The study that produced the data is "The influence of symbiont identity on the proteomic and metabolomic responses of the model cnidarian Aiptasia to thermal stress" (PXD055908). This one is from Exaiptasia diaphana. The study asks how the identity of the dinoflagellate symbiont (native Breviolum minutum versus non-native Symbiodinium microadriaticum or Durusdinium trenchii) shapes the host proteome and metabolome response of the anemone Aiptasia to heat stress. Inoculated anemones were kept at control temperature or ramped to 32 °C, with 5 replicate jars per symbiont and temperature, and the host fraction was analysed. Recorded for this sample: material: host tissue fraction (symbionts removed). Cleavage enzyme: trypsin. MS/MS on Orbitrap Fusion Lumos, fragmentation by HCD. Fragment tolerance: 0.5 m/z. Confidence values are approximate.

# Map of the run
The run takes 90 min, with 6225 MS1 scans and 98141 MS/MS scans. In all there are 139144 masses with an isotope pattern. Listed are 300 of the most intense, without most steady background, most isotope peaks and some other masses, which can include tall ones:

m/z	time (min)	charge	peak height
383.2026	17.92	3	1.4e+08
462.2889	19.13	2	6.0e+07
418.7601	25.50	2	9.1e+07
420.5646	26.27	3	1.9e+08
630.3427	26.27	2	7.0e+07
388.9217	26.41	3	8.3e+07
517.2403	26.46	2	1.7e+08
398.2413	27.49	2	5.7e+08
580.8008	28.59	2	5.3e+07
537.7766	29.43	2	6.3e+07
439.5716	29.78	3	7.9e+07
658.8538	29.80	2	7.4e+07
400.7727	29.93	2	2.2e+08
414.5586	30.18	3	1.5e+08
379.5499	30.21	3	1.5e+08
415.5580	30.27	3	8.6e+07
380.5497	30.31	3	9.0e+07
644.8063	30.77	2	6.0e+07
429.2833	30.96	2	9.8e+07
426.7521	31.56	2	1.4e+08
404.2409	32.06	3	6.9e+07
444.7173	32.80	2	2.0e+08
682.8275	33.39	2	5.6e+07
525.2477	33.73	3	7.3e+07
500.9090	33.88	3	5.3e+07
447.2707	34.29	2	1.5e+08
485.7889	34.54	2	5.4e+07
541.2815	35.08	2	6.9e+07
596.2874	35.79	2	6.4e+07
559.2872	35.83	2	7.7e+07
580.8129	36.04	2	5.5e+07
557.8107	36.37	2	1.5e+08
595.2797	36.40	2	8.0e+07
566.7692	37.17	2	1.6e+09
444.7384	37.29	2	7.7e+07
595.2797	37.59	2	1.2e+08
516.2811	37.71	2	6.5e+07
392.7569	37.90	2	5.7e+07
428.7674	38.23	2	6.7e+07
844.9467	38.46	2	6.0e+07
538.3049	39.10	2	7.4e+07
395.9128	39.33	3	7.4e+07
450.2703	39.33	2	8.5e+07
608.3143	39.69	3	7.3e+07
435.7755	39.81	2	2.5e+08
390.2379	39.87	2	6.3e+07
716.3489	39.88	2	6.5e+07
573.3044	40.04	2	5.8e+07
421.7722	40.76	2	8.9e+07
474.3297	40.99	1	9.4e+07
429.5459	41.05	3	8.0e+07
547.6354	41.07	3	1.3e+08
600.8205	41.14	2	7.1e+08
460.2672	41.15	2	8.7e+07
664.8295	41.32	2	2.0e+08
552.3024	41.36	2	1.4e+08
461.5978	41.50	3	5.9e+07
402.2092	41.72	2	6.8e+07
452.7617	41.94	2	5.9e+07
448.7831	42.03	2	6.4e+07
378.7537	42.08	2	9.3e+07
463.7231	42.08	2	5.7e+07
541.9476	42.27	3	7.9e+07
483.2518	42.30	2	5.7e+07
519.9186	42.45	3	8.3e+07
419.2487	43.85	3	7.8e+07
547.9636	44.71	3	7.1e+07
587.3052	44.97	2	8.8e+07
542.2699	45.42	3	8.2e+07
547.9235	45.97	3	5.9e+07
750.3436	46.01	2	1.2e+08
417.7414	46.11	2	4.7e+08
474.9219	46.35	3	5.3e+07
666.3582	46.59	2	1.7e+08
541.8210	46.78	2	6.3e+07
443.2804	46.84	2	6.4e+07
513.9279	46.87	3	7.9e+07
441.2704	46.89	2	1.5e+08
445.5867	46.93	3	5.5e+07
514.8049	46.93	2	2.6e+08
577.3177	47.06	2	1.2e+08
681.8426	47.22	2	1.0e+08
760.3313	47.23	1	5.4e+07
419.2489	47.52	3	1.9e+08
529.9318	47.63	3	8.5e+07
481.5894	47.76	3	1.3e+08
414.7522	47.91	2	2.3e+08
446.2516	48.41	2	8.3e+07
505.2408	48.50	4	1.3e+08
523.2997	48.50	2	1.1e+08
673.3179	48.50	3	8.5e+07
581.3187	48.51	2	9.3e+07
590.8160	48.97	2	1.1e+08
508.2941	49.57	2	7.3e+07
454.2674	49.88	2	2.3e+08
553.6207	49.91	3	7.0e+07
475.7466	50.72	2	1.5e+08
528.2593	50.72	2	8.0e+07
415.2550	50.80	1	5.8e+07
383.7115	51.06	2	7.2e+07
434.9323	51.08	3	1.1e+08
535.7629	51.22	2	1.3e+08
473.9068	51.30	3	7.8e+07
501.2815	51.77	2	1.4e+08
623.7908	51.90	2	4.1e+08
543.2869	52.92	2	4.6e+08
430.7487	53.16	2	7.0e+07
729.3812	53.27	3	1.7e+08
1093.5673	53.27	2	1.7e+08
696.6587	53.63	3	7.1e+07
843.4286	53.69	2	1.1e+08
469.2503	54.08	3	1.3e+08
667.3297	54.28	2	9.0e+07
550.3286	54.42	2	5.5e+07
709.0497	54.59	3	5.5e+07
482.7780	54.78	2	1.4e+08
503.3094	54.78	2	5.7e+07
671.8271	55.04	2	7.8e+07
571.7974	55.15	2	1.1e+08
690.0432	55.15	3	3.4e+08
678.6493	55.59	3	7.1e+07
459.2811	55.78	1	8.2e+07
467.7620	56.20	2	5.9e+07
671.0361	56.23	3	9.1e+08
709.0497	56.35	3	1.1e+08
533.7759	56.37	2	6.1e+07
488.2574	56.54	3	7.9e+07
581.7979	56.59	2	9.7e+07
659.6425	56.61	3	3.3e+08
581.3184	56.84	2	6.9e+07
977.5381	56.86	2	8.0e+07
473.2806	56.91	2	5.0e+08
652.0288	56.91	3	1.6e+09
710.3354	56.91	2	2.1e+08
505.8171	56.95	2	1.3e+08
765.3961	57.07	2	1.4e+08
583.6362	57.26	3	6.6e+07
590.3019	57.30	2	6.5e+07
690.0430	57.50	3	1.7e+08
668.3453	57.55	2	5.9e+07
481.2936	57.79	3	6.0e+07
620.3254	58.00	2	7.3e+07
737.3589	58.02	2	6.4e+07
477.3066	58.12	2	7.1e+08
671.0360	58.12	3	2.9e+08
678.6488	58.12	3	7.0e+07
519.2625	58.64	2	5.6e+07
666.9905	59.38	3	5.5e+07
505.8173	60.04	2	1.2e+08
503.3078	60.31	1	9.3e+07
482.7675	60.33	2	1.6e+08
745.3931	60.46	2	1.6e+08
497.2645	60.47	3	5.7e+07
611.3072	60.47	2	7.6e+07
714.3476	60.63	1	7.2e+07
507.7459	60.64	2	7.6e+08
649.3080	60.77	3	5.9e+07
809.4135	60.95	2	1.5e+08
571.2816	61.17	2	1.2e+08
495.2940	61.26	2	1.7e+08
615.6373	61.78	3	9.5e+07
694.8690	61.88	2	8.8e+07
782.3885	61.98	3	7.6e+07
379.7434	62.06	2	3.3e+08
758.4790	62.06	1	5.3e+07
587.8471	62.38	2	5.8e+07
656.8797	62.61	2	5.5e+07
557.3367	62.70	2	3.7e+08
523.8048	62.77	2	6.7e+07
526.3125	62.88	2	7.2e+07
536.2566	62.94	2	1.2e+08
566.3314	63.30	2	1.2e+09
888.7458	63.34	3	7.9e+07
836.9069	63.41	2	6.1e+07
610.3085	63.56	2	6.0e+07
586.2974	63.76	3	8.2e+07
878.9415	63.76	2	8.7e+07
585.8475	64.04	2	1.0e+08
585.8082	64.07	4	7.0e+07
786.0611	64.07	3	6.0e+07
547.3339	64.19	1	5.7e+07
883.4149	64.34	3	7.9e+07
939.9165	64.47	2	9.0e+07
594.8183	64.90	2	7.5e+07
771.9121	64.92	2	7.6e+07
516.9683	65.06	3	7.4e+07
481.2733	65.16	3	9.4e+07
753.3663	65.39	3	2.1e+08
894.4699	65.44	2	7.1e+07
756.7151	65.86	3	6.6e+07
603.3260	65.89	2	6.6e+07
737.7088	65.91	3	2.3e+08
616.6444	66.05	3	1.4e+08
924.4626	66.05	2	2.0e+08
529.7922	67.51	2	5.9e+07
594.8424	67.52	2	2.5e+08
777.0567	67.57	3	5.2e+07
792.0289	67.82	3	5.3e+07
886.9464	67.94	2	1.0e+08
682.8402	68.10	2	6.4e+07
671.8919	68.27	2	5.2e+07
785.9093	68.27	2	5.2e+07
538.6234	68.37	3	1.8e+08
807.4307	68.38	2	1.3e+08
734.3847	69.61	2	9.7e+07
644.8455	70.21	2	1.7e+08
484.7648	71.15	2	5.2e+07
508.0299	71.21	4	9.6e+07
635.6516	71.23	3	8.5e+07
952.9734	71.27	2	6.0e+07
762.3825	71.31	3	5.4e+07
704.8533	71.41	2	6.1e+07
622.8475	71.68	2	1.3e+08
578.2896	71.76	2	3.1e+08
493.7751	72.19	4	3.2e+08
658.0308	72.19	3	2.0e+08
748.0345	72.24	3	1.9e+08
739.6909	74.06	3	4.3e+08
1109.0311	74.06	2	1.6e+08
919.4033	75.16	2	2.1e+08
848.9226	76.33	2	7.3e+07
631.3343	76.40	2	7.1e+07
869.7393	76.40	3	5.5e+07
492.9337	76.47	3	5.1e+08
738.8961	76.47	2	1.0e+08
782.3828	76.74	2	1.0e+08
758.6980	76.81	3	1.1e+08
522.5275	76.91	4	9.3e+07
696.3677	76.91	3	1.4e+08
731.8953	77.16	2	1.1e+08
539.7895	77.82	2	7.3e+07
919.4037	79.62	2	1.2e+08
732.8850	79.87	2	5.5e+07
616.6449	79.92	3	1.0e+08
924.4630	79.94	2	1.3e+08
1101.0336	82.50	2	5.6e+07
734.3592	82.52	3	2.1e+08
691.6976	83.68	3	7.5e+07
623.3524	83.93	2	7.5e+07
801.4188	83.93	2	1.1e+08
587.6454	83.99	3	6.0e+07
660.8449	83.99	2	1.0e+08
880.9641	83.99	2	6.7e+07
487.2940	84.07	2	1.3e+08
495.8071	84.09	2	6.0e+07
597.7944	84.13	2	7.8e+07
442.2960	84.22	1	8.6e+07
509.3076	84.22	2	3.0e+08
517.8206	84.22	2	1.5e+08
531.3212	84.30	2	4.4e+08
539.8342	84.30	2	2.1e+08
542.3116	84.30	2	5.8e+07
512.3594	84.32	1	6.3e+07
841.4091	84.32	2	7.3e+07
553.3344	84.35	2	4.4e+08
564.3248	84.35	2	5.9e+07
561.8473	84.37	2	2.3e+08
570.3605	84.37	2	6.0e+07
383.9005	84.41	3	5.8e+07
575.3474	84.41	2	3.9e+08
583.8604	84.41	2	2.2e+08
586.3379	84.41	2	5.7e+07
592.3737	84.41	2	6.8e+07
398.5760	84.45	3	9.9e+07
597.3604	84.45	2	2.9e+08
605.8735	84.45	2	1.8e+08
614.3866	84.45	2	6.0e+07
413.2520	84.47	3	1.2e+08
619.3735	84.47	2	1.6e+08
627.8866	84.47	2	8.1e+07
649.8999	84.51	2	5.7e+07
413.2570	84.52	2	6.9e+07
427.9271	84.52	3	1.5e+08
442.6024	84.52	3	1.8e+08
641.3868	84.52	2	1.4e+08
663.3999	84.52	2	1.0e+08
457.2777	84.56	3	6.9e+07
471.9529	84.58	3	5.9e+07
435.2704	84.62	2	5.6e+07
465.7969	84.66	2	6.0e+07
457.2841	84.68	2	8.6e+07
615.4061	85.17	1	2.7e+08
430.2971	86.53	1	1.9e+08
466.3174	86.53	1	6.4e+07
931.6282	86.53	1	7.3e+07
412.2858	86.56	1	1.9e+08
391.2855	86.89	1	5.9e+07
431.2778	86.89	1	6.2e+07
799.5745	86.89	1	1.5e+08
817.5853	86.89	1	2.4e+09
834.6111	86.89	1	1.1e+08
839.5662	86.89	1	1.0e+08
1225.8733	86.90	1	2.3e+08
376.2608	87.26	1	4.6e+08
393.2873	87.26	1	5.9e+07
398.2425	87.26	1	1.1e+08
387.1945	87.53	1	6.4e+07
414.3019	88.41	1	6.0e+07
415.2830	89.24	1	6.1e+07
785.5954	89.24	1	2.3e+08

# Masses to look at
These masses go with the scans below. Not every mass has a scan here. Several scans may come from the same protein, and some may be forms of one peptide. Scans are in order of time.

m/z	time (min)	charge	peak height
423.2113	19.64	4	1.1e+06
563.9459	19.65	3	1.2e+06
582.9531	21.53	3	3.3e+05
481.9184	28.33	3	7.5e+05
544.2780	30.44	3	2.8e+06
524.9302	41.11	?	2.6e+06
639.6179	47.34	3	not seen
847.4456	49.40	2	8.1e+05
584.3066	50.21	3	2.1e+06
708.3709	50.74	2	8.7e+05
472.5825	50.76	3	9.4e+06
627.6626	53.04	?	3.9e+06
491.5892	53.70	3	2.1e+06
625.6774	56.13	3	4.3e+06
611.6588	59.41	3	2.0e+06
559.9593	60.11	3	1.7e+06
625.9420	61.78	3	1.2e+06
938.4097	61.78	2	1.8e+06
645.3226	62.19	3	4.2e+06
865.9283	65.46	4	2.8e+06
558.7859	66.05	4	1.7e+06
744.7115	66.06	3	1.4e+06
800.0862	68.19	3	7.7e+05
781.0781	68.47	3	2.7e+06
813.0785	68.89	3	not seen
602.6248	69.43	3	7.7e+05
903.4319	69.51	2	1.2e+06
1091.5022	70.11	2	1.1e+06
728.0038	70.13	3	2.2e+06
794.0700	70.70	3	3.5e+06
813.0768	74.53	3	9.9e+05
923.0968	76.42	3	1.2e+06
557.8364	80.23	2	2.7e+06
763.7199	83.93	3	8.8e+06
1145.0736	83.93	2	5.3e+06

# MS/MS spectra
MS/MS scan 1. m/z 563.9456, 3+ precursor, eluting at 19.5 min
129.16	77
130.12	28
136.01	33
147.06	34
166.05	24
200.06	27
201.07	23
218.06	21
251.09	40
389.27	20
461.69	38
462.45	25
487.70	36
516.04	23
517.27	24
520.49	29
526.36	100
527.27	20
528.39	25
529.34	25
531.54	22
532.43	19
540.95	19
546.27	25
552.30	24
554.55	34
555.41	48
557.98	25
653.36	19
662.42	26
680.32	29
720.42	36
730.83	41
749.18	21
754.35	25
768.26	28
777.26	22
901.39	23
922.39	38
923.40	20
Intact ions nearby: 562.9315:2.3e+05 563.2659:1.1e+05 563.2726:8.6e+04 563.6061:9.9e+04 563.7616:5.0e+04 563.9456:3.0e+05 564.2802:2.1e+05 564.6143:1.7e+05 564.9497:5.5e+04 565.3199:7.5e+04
Peptide matches: {"IHDGSEEPATHNALAK": "very high"}
Matched peaks: 147.06 (y1); 218.06 (y2); 166.05 (y3++); 653.36 (y6); 754.35 (y7); 922.39 (y9); 461.69 (y9++); 526.36 (y10++); 720.42 (y14++); 251.09 (b2); 768.26 (b7); 680.32 (b13++); 200.06 (y2-H2O); 517.27 (y10-H2O++); 557.98 (prec-H2O+++); 923.40 (y9 isotope)

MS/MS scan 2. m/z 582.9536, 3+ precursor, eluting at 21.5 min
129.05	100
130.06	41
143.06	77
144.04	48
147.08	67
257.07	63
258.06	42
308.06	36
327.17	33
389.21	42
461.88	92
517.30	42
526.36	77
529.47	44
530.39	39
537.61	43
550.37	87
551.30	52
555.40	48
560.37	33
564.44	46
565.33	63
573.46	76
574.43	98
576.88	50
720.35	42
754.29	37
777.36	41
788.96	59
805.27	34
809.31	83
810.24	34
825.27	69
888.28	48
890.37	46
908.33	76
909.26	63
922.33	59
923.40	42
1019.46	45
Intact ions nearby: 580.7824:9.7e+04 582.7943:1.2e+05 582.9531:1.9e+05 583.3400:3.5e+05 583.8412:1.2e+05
Compared with scan 1, this peptide measures about 57.02 Da heavier. The peaks in common include scan 1's y1, y7, y10++ and y14++. Moved by the same mass: scan 1's b2 to 308.06, b7 to 825.27.
Peptide matches: {"[+57.0215]-IHDGSEEPATHNALAK": "moderate", "IH[+57.0215]DGSEEPATHNALAK": "very low"}
Matched peaks (top candidate): 147.08 (y1); 754.29 (y7); 526.36 (y10++); 720.35 (y14++); 788.96 (y15++); 308.06 (b2); 825.27 (b7); 922.33 (b8); 129.05 (y1-H2O); 143.06 (a1); 461.88 (y9++ or b8++); 576.88 (prec-H2O+++); 923.40 (b8 isotope)

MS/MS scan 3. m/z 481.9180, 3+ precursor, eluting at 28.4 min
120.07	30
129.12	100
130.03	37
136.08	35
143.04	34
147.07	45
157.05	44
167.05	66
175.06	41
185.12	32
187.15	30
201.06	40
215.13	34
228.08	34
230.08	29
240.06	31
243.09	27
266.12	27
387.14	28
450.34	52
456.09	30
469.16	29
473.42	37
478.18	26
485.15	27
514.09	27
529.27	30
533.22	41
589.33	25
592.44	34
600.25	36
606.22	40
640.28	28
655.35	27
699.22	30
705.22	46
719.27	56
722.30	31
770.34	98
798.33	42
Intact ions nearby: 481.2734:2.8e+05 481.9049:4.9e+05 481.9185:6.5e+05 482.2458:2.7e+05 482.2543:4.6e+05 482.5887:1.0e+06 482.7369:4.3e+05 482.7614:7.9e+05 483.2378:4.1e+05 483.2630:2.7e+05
Peptide matches: {"RPISADSAIM[+15.9949]NPR": "low"}
Matched peaks: 175.06 (y1); 533.22 (y4); 640.28 (b6); 798.33 (b8); 456.09 (b9++); 157.05 (y1-H2O); 129.12 (a1)

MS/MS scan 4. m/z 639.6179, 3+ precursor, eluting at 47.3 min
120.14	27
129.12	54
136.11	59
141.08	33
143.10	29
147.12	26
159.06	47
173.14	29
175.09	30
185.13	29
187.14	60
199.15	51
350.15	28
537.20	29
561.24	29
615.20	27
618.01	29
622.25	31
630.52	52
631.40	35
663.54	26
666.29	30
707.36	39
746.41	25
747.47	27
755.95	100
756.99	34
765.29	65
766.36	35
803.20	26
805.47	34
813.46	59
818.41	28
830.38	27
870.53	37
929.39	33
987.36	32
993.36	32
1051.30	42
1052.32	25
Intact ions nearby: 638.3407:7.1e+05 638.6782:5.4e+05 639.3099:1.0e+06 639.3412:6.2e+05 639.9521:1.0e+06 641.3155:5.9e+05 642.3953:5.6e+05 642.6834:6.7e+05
Peptide matches: {"[+57.0215]-ADDPSSYMEVVEYAQR": "low", "ADD[+57.0215]PSSYMEVVEYAQR": "very low", "ADDPSSYME[+57.0215]VVEYAQR": "very low"}
Matched peaks (top candidate): 175.09 (y1); 537.20 (y4); 666.29 (y5); 765.29 (y6); 993.36 (y8); 129.12 (b1); 747.47 (y6-H2O); 136.11 (imm Y); 766.36 (y6 isotope)

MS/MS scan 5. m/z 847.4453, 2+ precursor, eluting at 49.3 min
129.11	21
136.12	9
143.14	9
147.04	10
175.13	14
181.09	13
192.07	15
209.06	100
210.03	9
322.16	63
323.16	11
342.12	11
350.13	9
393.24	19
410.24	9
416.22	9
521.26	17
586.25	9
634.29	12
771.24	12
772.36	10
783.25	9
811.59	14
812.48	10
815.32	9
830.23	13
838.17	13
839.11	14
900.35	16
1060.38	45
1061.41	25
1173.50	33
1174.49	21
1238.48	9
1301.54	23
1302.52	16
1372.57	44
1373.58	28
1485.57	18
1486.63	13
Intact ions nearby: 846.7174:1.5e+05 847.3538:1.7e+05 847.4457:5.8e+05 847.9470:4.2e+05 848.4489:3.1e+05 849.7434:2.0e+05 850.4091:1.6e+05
Peptide matches: {"AHIAQLC[+57.0215]ENAGLLQR": "very high"}
Matched peaks: 175.13 (y1); 416.22 (y3); 586.25 (y5); 771.24 (y7); 900.35 (y8); 1060.38 (y9); 1173.50 (y10); 1301.54 (y11); 1372.57 (y12); 1485.57 (y13); 209.06 (b2); 322.16 (b3); 393.24 (b4); 521.26 (b5); 634.29 (b6); 181.09 (a2); 838.17 (prec-H2O++); 1061.41 (y9 isotope); 1174.49 (y10 isotope); 1302.52 (y11 isotope); 1486.63 (y13 isotope)

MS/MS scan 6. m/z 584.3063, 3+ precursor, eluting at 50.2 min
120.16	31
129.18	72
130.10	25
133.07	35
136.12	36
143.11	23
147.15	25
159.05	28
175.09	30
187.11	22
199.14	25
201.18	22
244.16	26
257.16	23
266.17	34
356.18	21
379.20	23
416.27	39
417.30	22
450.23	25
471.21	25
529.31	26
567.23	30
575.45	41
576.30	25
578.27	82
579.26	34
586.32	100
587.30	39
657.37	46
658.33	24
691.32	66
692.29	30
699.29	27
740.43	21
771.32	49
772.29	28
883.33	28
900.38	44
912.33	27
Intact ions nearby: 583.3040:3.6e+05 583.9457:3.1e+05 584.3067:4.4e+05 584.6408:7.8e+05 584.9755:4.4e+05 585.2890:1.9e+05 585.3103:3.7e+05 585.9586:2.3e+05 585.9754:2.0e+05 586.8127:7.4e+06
Against scan 5, the neutral mass is about 57.02 Da heavier. The peaks in common include scan 5's y1, y3, y5, y7 and y8. Shifted by that mass: that scan's b2 to 266.17, b3 to 379.20, b4 to 450.23, b6 to 691.32.
Peptide matches: {"[+57.0215]-AHIAQLC[+57.0215]ENAGLLQR": "low", "AH[+57.0215]IAQLC[+57.0215]ENAGLLQR": "very low"}
Matched peaks (top candidate): 175.09 (y1); 416.27 (y3); 529.31 (y4); 586.32 (y5); 657.37 (y6); 771.32 (y7); 900.38 (y8); 129.18 (b1); 266.17 (b2); 379.20 (b3); 450.23 (b4); 691.32 (b6); 658.33 (y6 isotope); 692.29 (b6 isotope); 772.29 (y7 isotope)

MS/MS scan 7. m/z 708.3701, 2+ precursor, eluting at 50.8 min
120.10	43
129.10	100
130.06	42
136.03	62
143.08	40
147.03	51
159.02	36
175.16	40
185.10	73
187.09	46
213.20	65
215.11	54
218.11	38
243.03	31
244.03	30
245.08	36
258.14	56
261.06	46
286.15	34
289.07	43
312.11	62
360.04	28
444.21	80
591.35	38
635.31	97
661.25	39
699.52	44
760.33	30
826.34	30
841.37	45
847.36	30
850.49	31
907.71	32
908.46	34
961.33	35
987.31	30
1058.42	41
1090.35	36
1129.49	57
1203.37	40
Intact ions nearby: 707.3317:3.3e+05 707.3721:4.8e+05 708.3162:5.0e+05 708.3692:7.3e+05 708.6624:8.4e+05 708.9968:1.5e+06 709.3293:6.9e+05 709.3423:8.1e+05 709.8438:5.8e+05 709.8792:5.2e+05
Peptide matches: {"IVLENSVFSDHR": "very high"}
Matched peaks: 175.16 (y1); 312.11 (y2); 661.25 (y5); 760.33 (y6); 847.36 (y7); 961.33 (y8); 1090.35 (y9); 1203.37 (y10); 213.20 (b2); 185.10 (a2); 699.52 (prec-H2O++); 120.10 (imm F)

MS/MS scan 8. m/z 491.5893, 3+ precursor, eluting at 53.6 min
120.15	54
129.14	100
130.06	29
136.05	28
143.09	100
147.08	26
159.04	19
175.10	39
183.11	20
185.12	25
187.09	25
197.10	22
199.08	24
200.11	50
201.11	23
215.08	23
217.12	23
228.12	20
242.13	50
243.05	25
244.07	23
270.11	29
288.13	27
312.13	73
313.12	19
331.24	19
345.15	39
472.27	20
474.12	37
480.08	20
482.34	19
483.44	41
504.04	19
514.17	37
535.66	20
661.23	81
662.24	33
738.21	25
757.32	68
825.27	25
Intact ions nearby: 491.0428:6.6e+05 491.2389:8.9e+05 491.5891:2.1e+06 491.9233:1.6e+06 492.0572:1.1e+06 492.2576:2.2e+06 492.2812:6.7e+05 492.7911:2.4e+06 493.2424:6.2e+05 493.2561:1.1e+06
Peptide matches: {"[+57.0215]-IVLENSVFSDHR": "very low"}
Matched peaks: 175.10 (y1); 312.13 (y2); 514.17 (y4); 661.23 (y5); 331.24 (y5++); 270.11 (b2); 480.08 (b8++); 472.27 (y8-H2O++); 143.09 (a1); 242.13 (a2); 120.15 (imm F); 662.24 (y5 isotope)

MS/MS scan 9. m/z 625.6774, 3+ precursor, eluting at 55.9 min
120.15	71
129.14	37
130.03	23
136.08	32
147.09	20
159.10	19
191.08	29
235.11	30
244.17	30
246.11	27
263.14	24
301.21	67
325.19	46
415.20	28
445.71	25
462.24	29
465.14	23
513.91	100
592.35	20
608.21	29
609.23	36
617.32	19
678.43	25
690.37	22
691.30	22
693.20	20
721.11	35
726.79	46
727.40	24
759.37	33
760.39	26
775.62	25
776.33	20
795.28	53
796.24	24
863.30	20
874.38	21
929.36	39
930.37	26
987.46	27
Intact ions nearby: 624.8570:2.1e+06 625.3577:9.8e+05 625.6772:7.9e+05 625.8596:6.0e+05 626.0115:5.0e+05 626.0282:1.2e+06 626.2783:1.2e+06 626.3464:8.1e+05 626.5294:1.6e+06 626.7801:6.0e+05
Peptide matches: {"LHVIEVGTPPAGNQAFPK": "high"}
Matched peaks: 147.09 (y1); 244.17 (y2); 462.24 (y4); 929.36 (y9); 513.91 (y10++); 592.35 (b5); 129.14 (y1-H2O); 465.14 (y9++ or b9-H2O++); 120.15 (imm F); 930.37 (y9 isotope)

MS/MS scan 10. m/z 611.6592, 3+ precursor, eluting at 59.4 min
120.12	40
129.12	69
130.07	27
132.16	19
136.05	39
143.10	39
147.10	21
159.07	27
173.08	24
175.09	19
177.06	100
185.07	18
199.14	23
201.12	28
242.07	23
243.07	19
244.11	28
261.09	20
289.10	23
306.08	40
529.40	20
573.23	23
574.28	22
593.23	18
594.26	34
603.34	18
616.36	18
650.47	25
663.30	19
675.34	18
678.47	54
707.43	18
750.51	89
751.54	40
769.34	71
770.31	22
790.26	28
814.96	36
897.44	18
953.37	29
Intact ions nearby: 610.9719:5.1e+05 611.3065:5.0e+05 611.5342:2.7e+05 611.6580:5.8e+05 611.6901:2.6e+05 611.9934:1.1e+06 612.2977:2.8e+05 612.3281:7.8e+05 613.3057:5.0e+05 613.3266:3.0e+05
Peptide matches: {"[+57.0215]-FESLELC[+57.0215]KPVLQQGK": "moderate"}
Matched peaks: 147.10 (y1); 573.23 (y5); 769.34 (y7); 897.44 (y8); 529.40 (y9++); 650.47 (y11++); 750.51 (y13++); 814.96 (y14++); 663.30 (b5); 129.12 (y1-H2O); 678.47 (b11-H2O++); 177.06 (a1); 306.08 (a2); 120.12 (imm F); 770.31 (y7 isotope)

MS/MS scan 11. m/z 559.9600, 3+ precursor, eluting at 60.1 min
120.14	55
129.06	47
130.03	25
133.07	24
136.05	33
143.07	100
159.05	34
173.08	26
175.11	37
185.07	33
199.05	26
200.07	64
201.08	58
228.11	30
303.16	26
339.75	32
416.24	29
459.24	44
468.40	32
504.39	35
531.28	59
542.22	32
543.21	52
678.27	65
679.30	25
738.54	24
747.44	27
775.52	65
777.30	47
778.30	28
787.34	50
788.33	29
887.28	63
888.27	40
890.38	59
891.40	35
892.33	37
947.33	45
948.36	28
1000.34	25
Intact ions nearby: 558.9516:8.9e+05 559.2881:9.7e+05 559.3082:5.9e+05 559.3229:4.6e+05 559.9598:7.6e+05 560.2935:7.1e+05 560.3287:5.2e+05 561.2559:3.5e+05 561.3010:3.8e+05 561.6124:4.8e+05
Peptide matches: {"ALEH[+57.0215]YTDIFDIKR": "low", "ALE[+57.0215]HYTDIFDIKR": "very low", "[+57.0215]-ALEHYTDIFDIKR": "very low", "ALEHYTD[+57.0215]IFDIKR": "very low"}
Matched peaks (top candidate): 175.11 (y1); 303.16 (y2); 416.24 (y3); 531.28 (y4); 678.27 (y5); 339.75 (y5++); 504.39 (y8++); 747.44 (y11++); 185.07 (b2); 887.28 (b7); 1000.34 (b8); 738.54 (y11-H2O++); 120.14 (imm F); 136.05 (imm Y); 679.30 (y5 isotope); 888.27 (b7 isotope)

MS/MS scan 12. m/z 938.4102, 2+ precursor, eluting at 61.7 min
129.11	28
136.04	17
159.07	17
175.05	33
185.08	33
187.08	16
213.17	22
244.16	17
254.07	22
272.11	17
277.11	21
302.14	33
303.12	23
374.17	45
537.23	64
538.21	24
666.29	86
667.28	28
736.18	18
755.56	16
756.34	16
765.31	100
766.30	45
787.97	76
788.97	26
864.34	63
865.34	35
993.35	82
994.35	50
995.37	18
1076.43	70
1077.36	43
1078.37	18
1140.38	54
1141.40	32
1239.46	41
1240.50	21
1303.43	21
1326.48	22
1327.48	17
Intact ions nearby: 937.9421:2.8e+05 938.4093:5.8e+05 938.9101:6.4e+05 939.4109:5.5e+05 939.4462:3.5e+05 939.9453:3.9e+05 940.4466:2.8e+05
Peptide matches: {"ADDPSSYM[+15.9949]EVVEYAQR": "very high"}
Matched peaks: 175.05 (y1); 303.12 (y2); 374.17 (y3); 537.23 (y4); 666.29 (y5); 765.31 (y6); 864.34 (y7); 993.35 (y8); 1140.38 (y9); 1303.43 (y10); 787.97 (y13++); 187.08 (b2); 302.14 (b3); 736.18 (b7); 159.07 (a2); 136.04 (imm Y); 538.21 (y4 isotope); 667.28 (y5 isotope); 766.30 (y6 isotope); 865.34 (y7 isotope); 994.35 (y8 isotope); 1141.40 (y9 isotope)

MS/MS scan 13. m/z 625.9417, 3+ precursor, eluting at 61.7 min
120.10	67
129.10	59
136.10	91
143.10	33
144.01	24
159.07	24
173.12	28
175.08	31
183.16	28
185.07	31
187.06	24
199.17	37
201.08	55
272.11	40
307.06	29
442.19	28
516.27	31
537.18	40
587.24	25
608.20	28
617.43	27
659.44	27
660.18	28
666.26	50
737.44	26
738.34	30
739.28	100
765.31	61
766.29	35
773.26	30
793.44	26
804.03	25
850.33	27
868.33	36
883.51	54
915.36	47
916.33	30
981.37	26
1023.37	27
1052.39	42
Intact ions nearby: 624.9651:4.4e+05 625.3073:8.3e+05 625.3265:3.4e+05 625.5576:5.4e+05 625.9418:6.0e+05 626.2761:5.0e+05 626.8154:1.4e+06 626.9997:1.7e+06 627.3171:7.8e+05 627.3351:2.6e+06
Same neutral mass as scan 12, in a different charge state and at about the same time. The peaks in common include scan 12's b2, y1, y4, y5 and y6.
Peptide matches: {"ADDPSSYM[+15.9949]EVVEYAQR": "high"}
Matched peaks: 175.08 (y1); 537.18 (y4); 666.26 (y5); 765.31 (y6); 739.28 (y12++); 187.06 (b2); 442.19 (b8++); 159.07 (a2); 136.10 (imm Y); 766.29 (y6 isotope)

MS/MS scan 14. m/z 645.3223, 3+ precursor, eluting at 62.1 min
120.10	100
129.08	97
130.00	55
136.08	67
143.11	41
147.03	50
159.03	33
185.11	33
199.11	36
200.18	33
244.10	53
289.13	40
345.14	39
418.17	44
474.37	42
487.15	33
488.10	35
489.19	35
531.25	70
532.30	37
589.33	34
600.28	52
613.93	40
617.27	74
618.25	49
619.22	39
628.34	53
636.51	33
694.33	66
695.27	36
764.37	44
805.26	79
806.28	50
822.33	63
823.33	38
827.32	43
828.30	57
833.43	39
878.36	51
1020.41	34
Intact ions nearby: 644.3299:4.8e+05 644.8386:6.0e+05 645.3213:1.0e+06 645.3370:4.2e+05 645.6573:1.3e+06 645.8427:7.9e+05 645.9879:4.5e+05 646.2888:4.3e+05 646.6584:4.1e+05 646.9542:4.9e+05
Peptide matches: {"KFNNLFNSM[+15.9949]QYLEAAK": "very high"}
Matched peaks: 147.03 (y1); 289.13 (y3); 418.17 (y4); 531.25 (y5); 694.33 (y6); 822.33 (y7); 617.27 (b5); 764.37 (b6); 878.36 (b7); 129.08 (y1-H2O); 120.10 (imm F); 136.08 (imm Y); 695.27 (y6 isotope)

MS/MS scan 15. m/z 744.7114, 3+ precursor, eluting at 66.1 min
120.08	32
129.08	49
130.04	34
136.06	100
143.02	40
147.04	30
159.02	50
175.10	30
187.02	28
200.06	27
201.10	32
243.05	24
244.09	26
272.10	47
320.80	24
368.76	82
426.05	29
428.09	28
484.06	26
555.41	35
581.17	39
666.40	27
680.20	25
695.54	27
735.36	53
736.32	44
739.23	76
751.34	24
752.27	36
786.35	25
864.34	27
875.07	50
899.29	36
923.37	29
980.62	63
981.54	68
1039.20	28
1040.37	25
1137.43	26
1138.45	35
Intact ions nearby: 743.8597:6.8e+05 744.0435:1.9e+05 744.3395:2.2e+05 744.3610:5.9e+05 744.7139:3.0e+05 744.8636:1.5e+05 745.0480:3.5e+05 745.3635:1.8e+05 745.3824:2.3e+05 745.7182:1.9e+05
Peptide matches: {"RDPDLWASVLVEDNQYRR": "very high"}
Matched peaks: 175.10 (y1); 736.32 (y5); 368.76 (y5++); 875.07 (y14++); 272.10 (b2); 243.05 (b4++); 428.09 (b7++); 923.37 (b8-H2O); 129.08 (a1); 244.09 (a2); 484.06 (b4 or y12+++); 980.62 (y7 or y16++); 136.06 (imm Y); 159.02 (imm W)

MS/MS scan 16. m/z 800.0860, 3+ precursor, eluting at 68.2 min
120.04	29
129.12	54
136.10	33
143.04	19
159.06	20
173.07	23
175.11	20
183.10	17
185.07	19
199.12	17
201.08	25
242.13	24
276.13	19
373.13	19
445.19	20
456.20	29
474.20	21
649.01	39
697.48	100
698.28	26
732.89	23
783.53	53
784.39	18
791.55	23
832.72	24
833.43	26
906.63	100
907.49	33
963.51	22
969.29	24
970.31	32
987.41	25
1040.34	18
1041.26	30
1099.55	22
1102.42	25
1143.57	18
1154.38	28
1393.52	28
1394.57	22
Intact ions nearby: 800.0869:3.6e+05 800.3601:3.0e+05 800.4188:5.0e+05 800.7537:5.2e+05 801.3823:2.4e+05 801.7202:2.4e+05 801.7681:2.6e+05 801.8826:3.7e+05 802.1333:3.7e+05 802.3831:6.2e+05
Peptide matches: {"ISGDTIFVTAPH[+57.0215]DTTGGIIGVNR": "moderate", "ISGDTIFVTAPHD[+57.0215]TTGGIIGVNR": "very low"}
Matched peaks (top candidate): 175.11 (y1); 445.19 (y4); 987.41 (y10); 697.48 (y13++); 732.89 (y14++); 783.53 (y15++); 832.72 (y16++); 906.63 (y17++); 963.51 (y18++); 1099.55 (y21++); 1143.57 (y22++); 201.08 (b2); 373.13 (b4); 474.20 (b5); 970.31 (y10-NH3); 173.07 (a2); 649.01 (y12++ or b12++); 1102.42 (y11 or b11); 1393.52 (y13 or b13-H2O); 120.04 (imm F)

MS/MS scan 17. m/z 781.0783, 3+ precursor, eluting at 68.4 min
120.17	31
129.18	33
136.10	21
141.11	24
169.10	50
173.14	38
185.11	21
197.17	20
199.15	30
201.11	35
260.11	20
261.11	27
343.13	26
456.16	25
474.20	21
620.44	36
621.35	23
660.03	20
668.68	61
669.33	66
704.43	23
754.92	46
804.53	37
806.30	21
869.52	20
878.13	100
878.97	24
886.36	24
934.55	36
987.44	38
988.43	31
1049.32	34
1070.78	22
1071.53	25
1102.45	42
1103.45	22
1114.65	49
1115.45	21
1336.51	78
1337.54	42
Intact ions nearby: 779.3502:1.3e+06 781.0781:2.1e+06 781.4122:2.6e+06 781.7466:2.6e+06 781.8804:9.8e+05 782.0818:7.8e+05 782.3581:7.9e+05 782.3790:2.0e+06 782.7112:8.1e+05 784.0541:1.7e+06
Peptide matches: {"ISGDTIFVTAPHDTTGGIIGVNR": "very high"}
Matched peaks: 886.36 (y9); 987.44 (y10); 1336.51 (y13); 669.33 (y13++); 704.43 (y14++); 754.92 (y15++); 804.53 (y16++); 878.13 (y17++); 934.55 (y18++); 1071.53 (y21++); 1114.65 (y22++); 201.11 (b2); 474.20 (b5); 660.03 (y13-H2O++); 456.16 (b5-H2O); 173.14 (a2); 620.44 (y12++ or b12++); 1102.45 (y11 or b11); 120.17 (imm F); 1337.54 (y13 isotope)

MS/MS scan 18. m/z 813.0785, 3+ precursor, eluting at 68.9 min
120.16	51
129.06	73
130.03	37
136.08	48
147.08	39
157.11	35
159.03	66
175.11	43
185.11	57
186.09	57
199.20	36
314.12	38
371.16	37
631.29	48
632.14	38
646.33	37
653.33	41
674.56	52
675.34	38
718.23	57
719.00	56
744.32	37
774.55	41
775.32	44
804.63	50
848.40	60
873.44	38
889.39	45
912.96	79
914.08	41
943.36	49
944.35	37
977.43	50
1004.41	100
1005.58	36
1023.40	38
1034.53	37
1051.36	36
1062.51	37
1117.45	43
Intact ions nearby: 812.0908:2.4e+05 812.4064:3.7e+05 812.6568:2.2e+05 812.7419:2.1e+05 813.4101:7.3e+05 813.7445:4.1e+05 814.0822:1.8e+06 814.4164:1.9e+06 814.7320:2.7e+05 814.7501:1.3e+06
Peptide matches: {"LAE[+57.0215]LEEFISGPNHAQIGQVGDR": "low", "LAELE[+57.0215]EFISGPNHAQIGQVGDR": "very low"}
Matched peaks (top candidate): 175.11 (y1); 631.29 (y6); 744.32 (y7); 943.36 (y9); 646.33 (y12++); 718.23 (y14++); 848.40 (y16++); 912.96 (y17++); 977.43 (y18++); 185.11 (b2); 371.16 (b3); 889.39 (b7); 157.11 (a2 or y1-H2O); 775.32 (y15++ or y21+++); 120.16 (imm F); 944.35 (y9 isotope)

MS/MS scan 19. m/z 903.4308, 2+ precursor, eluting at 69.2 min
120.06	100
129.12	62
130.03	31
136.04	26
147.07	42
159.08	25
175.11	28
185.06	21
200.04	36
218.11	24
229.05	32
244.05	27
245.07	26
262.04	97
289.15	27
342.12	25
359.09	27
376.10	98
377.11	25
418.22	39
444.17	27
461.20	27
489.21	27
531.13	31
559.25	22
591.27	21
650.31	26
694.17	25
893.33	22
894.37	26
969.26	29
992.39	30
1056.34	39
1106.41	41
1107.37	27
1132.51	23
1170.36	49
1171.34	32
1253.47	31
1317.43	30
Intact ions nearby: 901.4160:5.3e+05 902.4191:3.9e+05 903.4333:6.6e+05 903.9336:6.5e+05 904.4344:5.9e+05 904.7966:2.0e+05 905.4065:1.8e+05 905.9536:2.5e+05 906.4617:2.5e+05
Compared with scan 14, this peptide measures about 128.10 Da lighter. Recurring here: that scan's y1, y3, y4, y5 and y6. Shifted by that mass: that scan's b5 to 489.21 (b4 here).
Peptide matches: {"FNNLFNSM[+15.9949]QYLEAAK": "very high"}
Matched peaks: 147.07 (y1); 218.11 (y2); 289.15 (y3); 418.22 (y4); 531.13 (y5); 694.17 (y6); 969.26 (y8); 1056.34 (y9); 1170.36 (y10); 1317.43 (y11); 262.04 (b2); 376.10 (b3); 489.21 (b4); 129.12 (y1-H2O); 200.04 (y2-H2O); 650.31 (y11-H2O++); 244.05 (b2-H2O); 359.09 (b3-NH3); 461.20 (a4); 894.37 (prec-H2O++); 136.04 (imm Y); 377.11 (b3 isotope); 1171.34 (y10 isotope)

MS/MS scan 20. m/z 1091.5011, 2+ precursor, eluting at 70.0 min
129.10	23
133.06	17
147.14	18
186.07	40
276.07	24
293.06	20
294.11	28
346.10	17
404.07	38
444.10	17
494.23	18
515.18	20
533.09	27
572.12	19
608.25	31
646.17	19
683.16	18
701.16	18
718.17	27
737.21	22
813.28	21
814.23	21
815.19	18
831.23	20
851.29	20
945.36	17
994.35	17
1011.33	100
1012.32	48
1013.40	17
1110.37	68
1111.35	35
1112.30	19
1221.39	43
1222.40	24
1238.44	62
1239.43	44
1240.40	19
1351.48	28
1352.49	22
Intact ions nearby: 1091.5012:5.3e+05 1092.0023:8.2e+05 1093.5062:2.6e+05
Peptide matches: {"GQC[+57.0215]DQELIQVC[+57.0215]NENSLFK": "very high"}
Matched peaks: 147.14 (y1); 294.11 (y2); 494.23 (y4); 608.25 (y5); 737.21 (y6); 851.29 (y7); 1011.33 (y8); 1110.37 (y9); 1238.44 (y10); 1351.48 (y11); 186.07 (b2); 346.10 (b3); 718.17 (b6); 831.23 (b7); 276.07 (y2-H2O); 994.35 (y8-NH3); 444.10 (b4-NH3); 572.12 (b5-NH3); 701.16 (b6-NH3); 813.28 (b7-H2O); 1012.32 (y8 isotope); 1111.35 (y9 isotope); 1239.43 (y10 isotope); 1352.49 (y11 isotope)

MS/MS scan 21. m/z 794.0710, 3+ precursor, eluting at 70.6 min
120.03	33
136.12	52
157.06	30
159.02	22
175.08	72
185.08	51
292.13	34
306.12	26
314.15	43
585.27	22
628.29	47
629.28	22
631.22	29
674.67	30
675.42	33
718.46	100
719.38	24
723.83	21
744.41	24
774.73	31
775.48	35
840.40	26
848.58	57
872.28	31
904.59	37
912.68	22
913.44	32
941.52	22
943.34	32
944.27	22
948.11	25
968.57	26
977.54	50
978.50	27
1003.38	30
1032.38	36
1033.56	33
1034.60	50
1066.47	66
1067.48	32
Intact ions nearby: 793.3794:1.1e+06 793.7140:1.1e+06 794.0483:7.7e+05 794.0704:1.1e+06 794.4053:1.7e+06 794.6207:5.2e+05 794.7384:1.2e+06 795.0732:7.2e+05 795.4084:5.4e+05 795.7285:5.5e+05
Peptide matches: {"LAELEEFISGPNHAQIGQVGDR": "very high"}
Matched peaks: 175.08 (y1); 631.22 (y6); 744.41 (y7); 872.28 (y8); 943.34 (y9); 674.67 (y13++); 718.46 (y14++); 774.73 (y15++); 848.58 (y16++); 913.44 (y17++); 977.54 (y18++); 185.08 (b2); 314.15 (b3); 1032.38 (b9); 157.06 (a2 or y1-H2O); 585.27 (b11-H2O++ or b11-NH3++); 120.03 (imm F); 944.27 (y9 isotope)

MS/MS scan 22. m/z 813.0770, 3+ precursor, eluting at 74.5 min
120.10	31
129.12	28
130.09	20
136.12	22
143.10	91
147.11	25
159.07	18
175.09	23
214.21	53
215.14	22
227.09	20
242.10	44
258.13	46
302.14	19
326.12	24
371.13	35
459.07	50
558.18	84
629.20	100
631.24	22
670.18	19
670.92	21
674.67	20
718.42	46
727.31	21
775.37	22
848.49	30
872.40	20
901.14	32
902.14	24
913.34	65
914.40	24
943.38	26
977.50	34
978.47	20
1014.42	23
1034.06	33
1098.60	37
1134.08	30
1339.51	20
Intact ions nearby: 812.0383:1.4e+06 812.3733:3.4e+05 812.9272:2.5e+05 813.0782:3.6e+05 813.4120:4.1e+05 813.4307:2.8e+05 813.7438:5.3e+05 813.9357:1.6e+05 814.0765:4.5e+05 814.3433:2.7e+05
Relative to scan 21, this peptide measures about 57.02 Da heavier. Shared peaks include scan 21's y6, y8, y9, y13++, y14++, y16++, y17++ and y18++. Shifted by that mass: scan 21's b2 to 242.10, b3 to 371.13.
Peptide matches: {"[+57.0215]-LAELEEFISGPNHAQIGQVGDR": "moderate"}
Matched peaks: 175.09 (y1); 631.24 (y6); 872.40 (y8); 943.38 (y9); 674.67 (y13++); 718.42 (y14++); 775.37 (y15++); 848.49 (y16++); 913.34 (y17++); 977.50 (y18++); 1034.06 (y19++); 1098.60 (y20++); 1134.08 (y21++); 242.10 (b2); 371.13 (b3); 727.31 (y7-NH3); 1339.51 (b12-H2O); 670.18 (b12-H2O++); 143.10 (a1); 214.21 (a2); 120.10 (imm F)

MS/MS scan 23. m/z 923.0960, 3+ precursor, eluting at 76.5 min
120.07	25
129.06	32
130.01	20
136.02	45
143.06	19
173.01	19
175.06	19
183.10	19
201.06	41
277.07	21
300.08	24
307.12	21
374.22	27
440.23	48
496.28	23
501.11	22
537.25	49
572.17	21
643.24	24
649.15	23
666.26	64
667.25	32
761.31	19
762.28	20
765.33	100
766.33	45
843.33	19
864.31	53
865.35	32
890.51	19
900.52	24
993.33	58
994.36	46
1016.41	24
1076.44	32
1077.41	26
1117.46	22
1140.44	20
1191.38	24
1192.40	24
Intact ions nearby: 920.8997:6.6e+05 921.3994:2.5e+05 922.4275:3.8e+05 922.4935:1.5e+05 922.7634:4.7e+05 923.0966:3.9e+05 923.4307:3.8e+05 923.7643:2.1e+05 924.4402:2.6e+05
Peptide matches: {"EAVDSFIKADDPSSYM[+15.9949]EVVEYAQR with an M+2 precursor": "very high"}
Matched peaks: 175.06 (y1); 374.22 (y3); 537.25 (y4); 666.26 (y5); 765.33 (y6); 864.31 (y7); 993.33 (y8); 1140.44 (y9); 201.06 (b2); 300.08 (b3); 649.15 (b6); 762.28 (b7); 890.51 (b8); 1076.44 (b10); 1191.38 (b11); 183.10 (b2-H2O); 173.01 (a2); 120.07 (imm F); 136.02 (imm Y); 667.25 (y5 isotope); 766.33 (y6 isotope); 865.35 (y7 isotope); 994.36 (y8 isotope); 1077.41 (b10 isotope)

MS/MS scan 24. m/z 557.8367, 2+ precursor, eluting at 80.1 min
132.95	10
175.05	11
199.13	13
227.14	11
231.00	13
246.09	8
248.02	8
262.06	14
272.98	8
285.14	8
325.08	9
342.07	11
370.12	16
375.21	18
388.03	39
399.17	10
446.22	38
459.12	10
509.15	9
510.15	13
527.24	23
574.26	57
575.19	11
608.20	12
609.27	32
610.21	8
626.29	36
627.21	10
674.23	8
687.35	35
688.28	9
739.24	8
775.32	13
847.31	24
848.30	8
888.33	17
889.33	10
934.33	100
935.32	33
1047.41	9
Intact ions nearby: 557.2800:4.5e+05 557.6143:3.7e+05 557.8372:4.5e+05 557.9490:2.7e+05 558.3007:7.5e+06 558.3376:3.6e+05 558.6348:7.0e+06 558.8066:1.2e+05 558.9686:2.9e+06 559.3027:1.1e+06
Peptide matches: {"LLLTWLEAR": "very high"}
Matched peaks: 175.05 (y1); 246.09 (y2); 375.21 (y3); 674.23 (y5); 775.32 (y6); 388.03 (y6++); 888.33 (y7); 227.14 (b2); 609.27 (b5-H2O); 199.13 (a2); 610.21 (b5-H2O isotope); 889.33 (y7 isotope)

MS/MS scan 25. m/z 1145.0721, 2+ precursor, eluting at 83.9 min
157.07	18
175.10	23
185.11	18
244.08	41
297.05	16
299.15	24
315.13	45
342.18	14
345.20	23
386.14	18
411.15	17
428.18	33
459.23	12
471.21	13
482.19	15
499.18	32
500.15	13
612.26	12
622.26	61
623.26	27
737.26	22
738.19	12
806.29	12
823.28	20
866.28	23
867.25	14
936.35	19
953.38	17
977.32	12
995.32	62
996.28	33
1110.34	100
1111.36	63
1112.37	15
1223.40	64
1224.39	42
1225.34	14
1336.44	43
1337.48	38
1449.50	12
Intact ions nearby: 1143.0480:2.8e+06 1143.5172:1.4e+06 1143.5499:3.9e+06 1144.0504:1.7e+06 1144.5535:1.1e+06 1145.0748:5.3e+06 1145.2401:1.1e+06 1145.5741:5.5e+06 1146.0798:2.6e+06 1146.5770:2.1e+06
Peptide matches: {"AINEALNNLLIDEEDYNGLR": "very high"}
Matched peaks: 175.10 (y1); 345.20 (y3); 459.23 (y4); 622.26 (y5); 737.26 (y6); 866.28 (y7); 995.32 (y8); 1110.34 (y9); 1223.40 (y10); 1336.44 (y11); 1449.50 (y12); 185.11 (b2); 299.15 (b3); 428.18 (b4); 499.18 (b5); 612.26 (b6); 953.38 (b9); 977.32 (y8-H2O); 411.15 (b4-NH3); 482.19 (b5-NH3); 823.28 (b8-NH3); 936.35 (b9-NH3); 471.21 (a5); 157.07 (a2 or y1-H2O); 500.15 (b5 isotope); 623.26 (y5 isotope); 738.19 (y6 isotope); 867.25 (y7 isotope); 996.28 (y8 isotope); 1111.36 (y9 isotope); 1224.39 (y10 isotope); 1337.48 (y11 isotope)

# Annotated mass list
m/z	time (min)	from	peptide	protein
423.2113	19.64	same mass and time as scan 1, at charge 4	IHDGSEEPATHNALAK	Clathrin heavy chain (A0A913Y4L1)
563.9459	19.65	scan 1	IHDGSEEPATHNALAK	Clathrin heavy chain (A0A913Y4L1)
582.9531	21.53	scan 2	[+57.0215]-IHDGSEEPATHNALAK (site uncertain)	Clathrin heavy chain (A0A913Y4L1)
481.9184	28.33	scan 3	RPISADSAIM[+15.9949]NPR (uncertain)	Clathrin heavy chain (A0A913Y4L1), if the peptide is right
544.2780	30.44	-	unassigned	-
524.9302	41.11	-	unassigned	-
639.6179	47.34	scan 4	[+57.0215]-ADDPSSYMEVVEYAQR (only a guess)	Clathrin heavy chain (A0A913Y4L1), if the peptide is right
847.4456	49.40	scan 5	AHIAQLC[+57.0215]ENAGLLQR	Clathrin heavy chain (A0A913Y4L1)
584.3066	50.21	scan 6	[+57.0215]-AHIAQLC[+57.0215]ENAGLLQR (site uncertain)	Clathrin heavy chain (A0A913Y4L1)
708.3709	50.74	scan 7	IVLENSVFSDHR	Clathrin heavy chain (A0A913Y4L1)
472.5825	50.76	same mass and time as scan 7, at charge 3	IVLENSVFSDHR	Clathrin heavy chain (A0A913Y4L1)
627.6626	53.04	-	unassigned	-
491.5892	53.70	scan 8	[+57.0215]-IVLENSVFSDHR (only a guess)	Clathrin heavy chain (A0A913Y4L1), if the peptide is right
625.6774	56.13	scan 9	LHVIEVGTPPAGNQAFPK	Clathrin heavy chain (A0A913Y4L1)
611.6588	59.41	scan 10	[+57.0215]-FESLELC[+57.0215]KPVLQQGK (uncertain)	Clathrin heavy chain (A0A913Y4L1), if the peptide is right
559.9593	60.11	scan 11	ALEH[+57.0215]YTDIFDIKR (only a guess)	Clathrin heavy chain (A0A913Y4L1), if the peptide is right
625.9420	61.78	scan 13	ADDPSSYM[+15.9949]EVVEYAQR	Clathrin heavy chain (A0A913Y4L1)
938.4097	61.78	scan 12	ADDPSSYM[+15.9949]EVVEYAQR	Clathrin heavy chain (A0A913Y4L1)
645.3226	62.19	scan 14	KFNNLFNSM[+15.9949]QYLEAAK	Clathrin heavy chain (A0A913Y4L1)
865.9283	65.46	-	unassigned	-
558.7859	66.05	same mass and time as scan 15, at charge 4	RDPDLWASVLVEDNQYRR	Clathrin heavy chain (A0A913Y4L1)
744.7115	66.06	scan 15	RDPDLWASVLVEDNQYRR	Clathrin heavy chain (A0A913Y4L1)
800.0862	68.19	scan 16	ISGDTIFVTAPH[+57.0215]DTTGGIIGVNR (uncertain)	Clathrin heavy chain (A0A913Y4L1), if the peptide is right
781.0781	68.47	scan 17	ISGDTIFVTAPHDTTGGIIGVNR	Clathrin heavy chain (A0A913Y4L1)
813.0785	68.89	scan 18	LAE[+57.0215]LEEFISGPNHAQIGQVGDR (only a guess)	Clathrin heavy chain (A0A913Y4L1), if the peptide is right
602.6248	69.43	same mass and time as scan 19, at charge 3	FNNLFNSM[+15.9949]QYLEAAK	Clathrin heavy chain (A0A913Y4L1)
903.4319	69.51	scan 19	FNNLFNSM[+15.9949]QYLEAAK	Clathrin heavy chain (A0A913Y4L1)
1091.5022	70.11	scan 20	GQC[+57.0215]DQELIQVC[+57.0215]NENSLFK	Clathrin heavy chain (A0A913Y4L1)
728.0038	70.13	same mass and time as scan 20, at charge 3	GQC[+57.0215]DQELIQVC[+57.0215]NENSLFK	Clathrin heavy chain (A0A913Y4L1)
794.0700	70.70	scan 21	LAELEEFISGPNHAQIGQVGDR	Clathrin heavy chain (A0A913Y4L1)
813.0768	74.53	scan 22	[+57.0215]-LAELEEFISGPNHAQIGQVGDR (uncertain)	Clathrin heavy chain (A0A913Y4L1), if the peptide is right
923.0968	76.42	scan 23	EAVDSFIKADDPSSYM[+15.9949]EVVEYAQR with an M+2 precursor	Clathrin heavy chain (A0A913Y4L1)
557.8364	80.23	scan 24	LLLTWLEAR	Clathrin heavy chain (A0A913Y4L1)
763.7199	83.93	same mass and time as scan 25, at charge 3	AINEALNNLLIDEEDYNGLR	Clathrin heavy chain (A0A913Y4L1)
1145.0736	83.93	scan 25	AINEALNNLLIDEEDYNGLR	Clathrin heavy chain (A0A913Y4L1)

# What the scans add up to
- Scans 1, 2, 5, 6, 7, 9, 12, 13, 14, 15, 17, 19, 20, 21, 23, 24 and 25: 14 peptides of Clathrin heavy chain (A0A913Y4L1). These scans cover residues 228-245, 298-320, 367-382, 612-626, 858-882, 925-942, 952-969, 1012-1023, 1124-1147, 1184-1205 and 1463-1482 of its 1674 residues. Scans 3, 4, 8, 10, 11, 16, 18 and 22 may belong here too.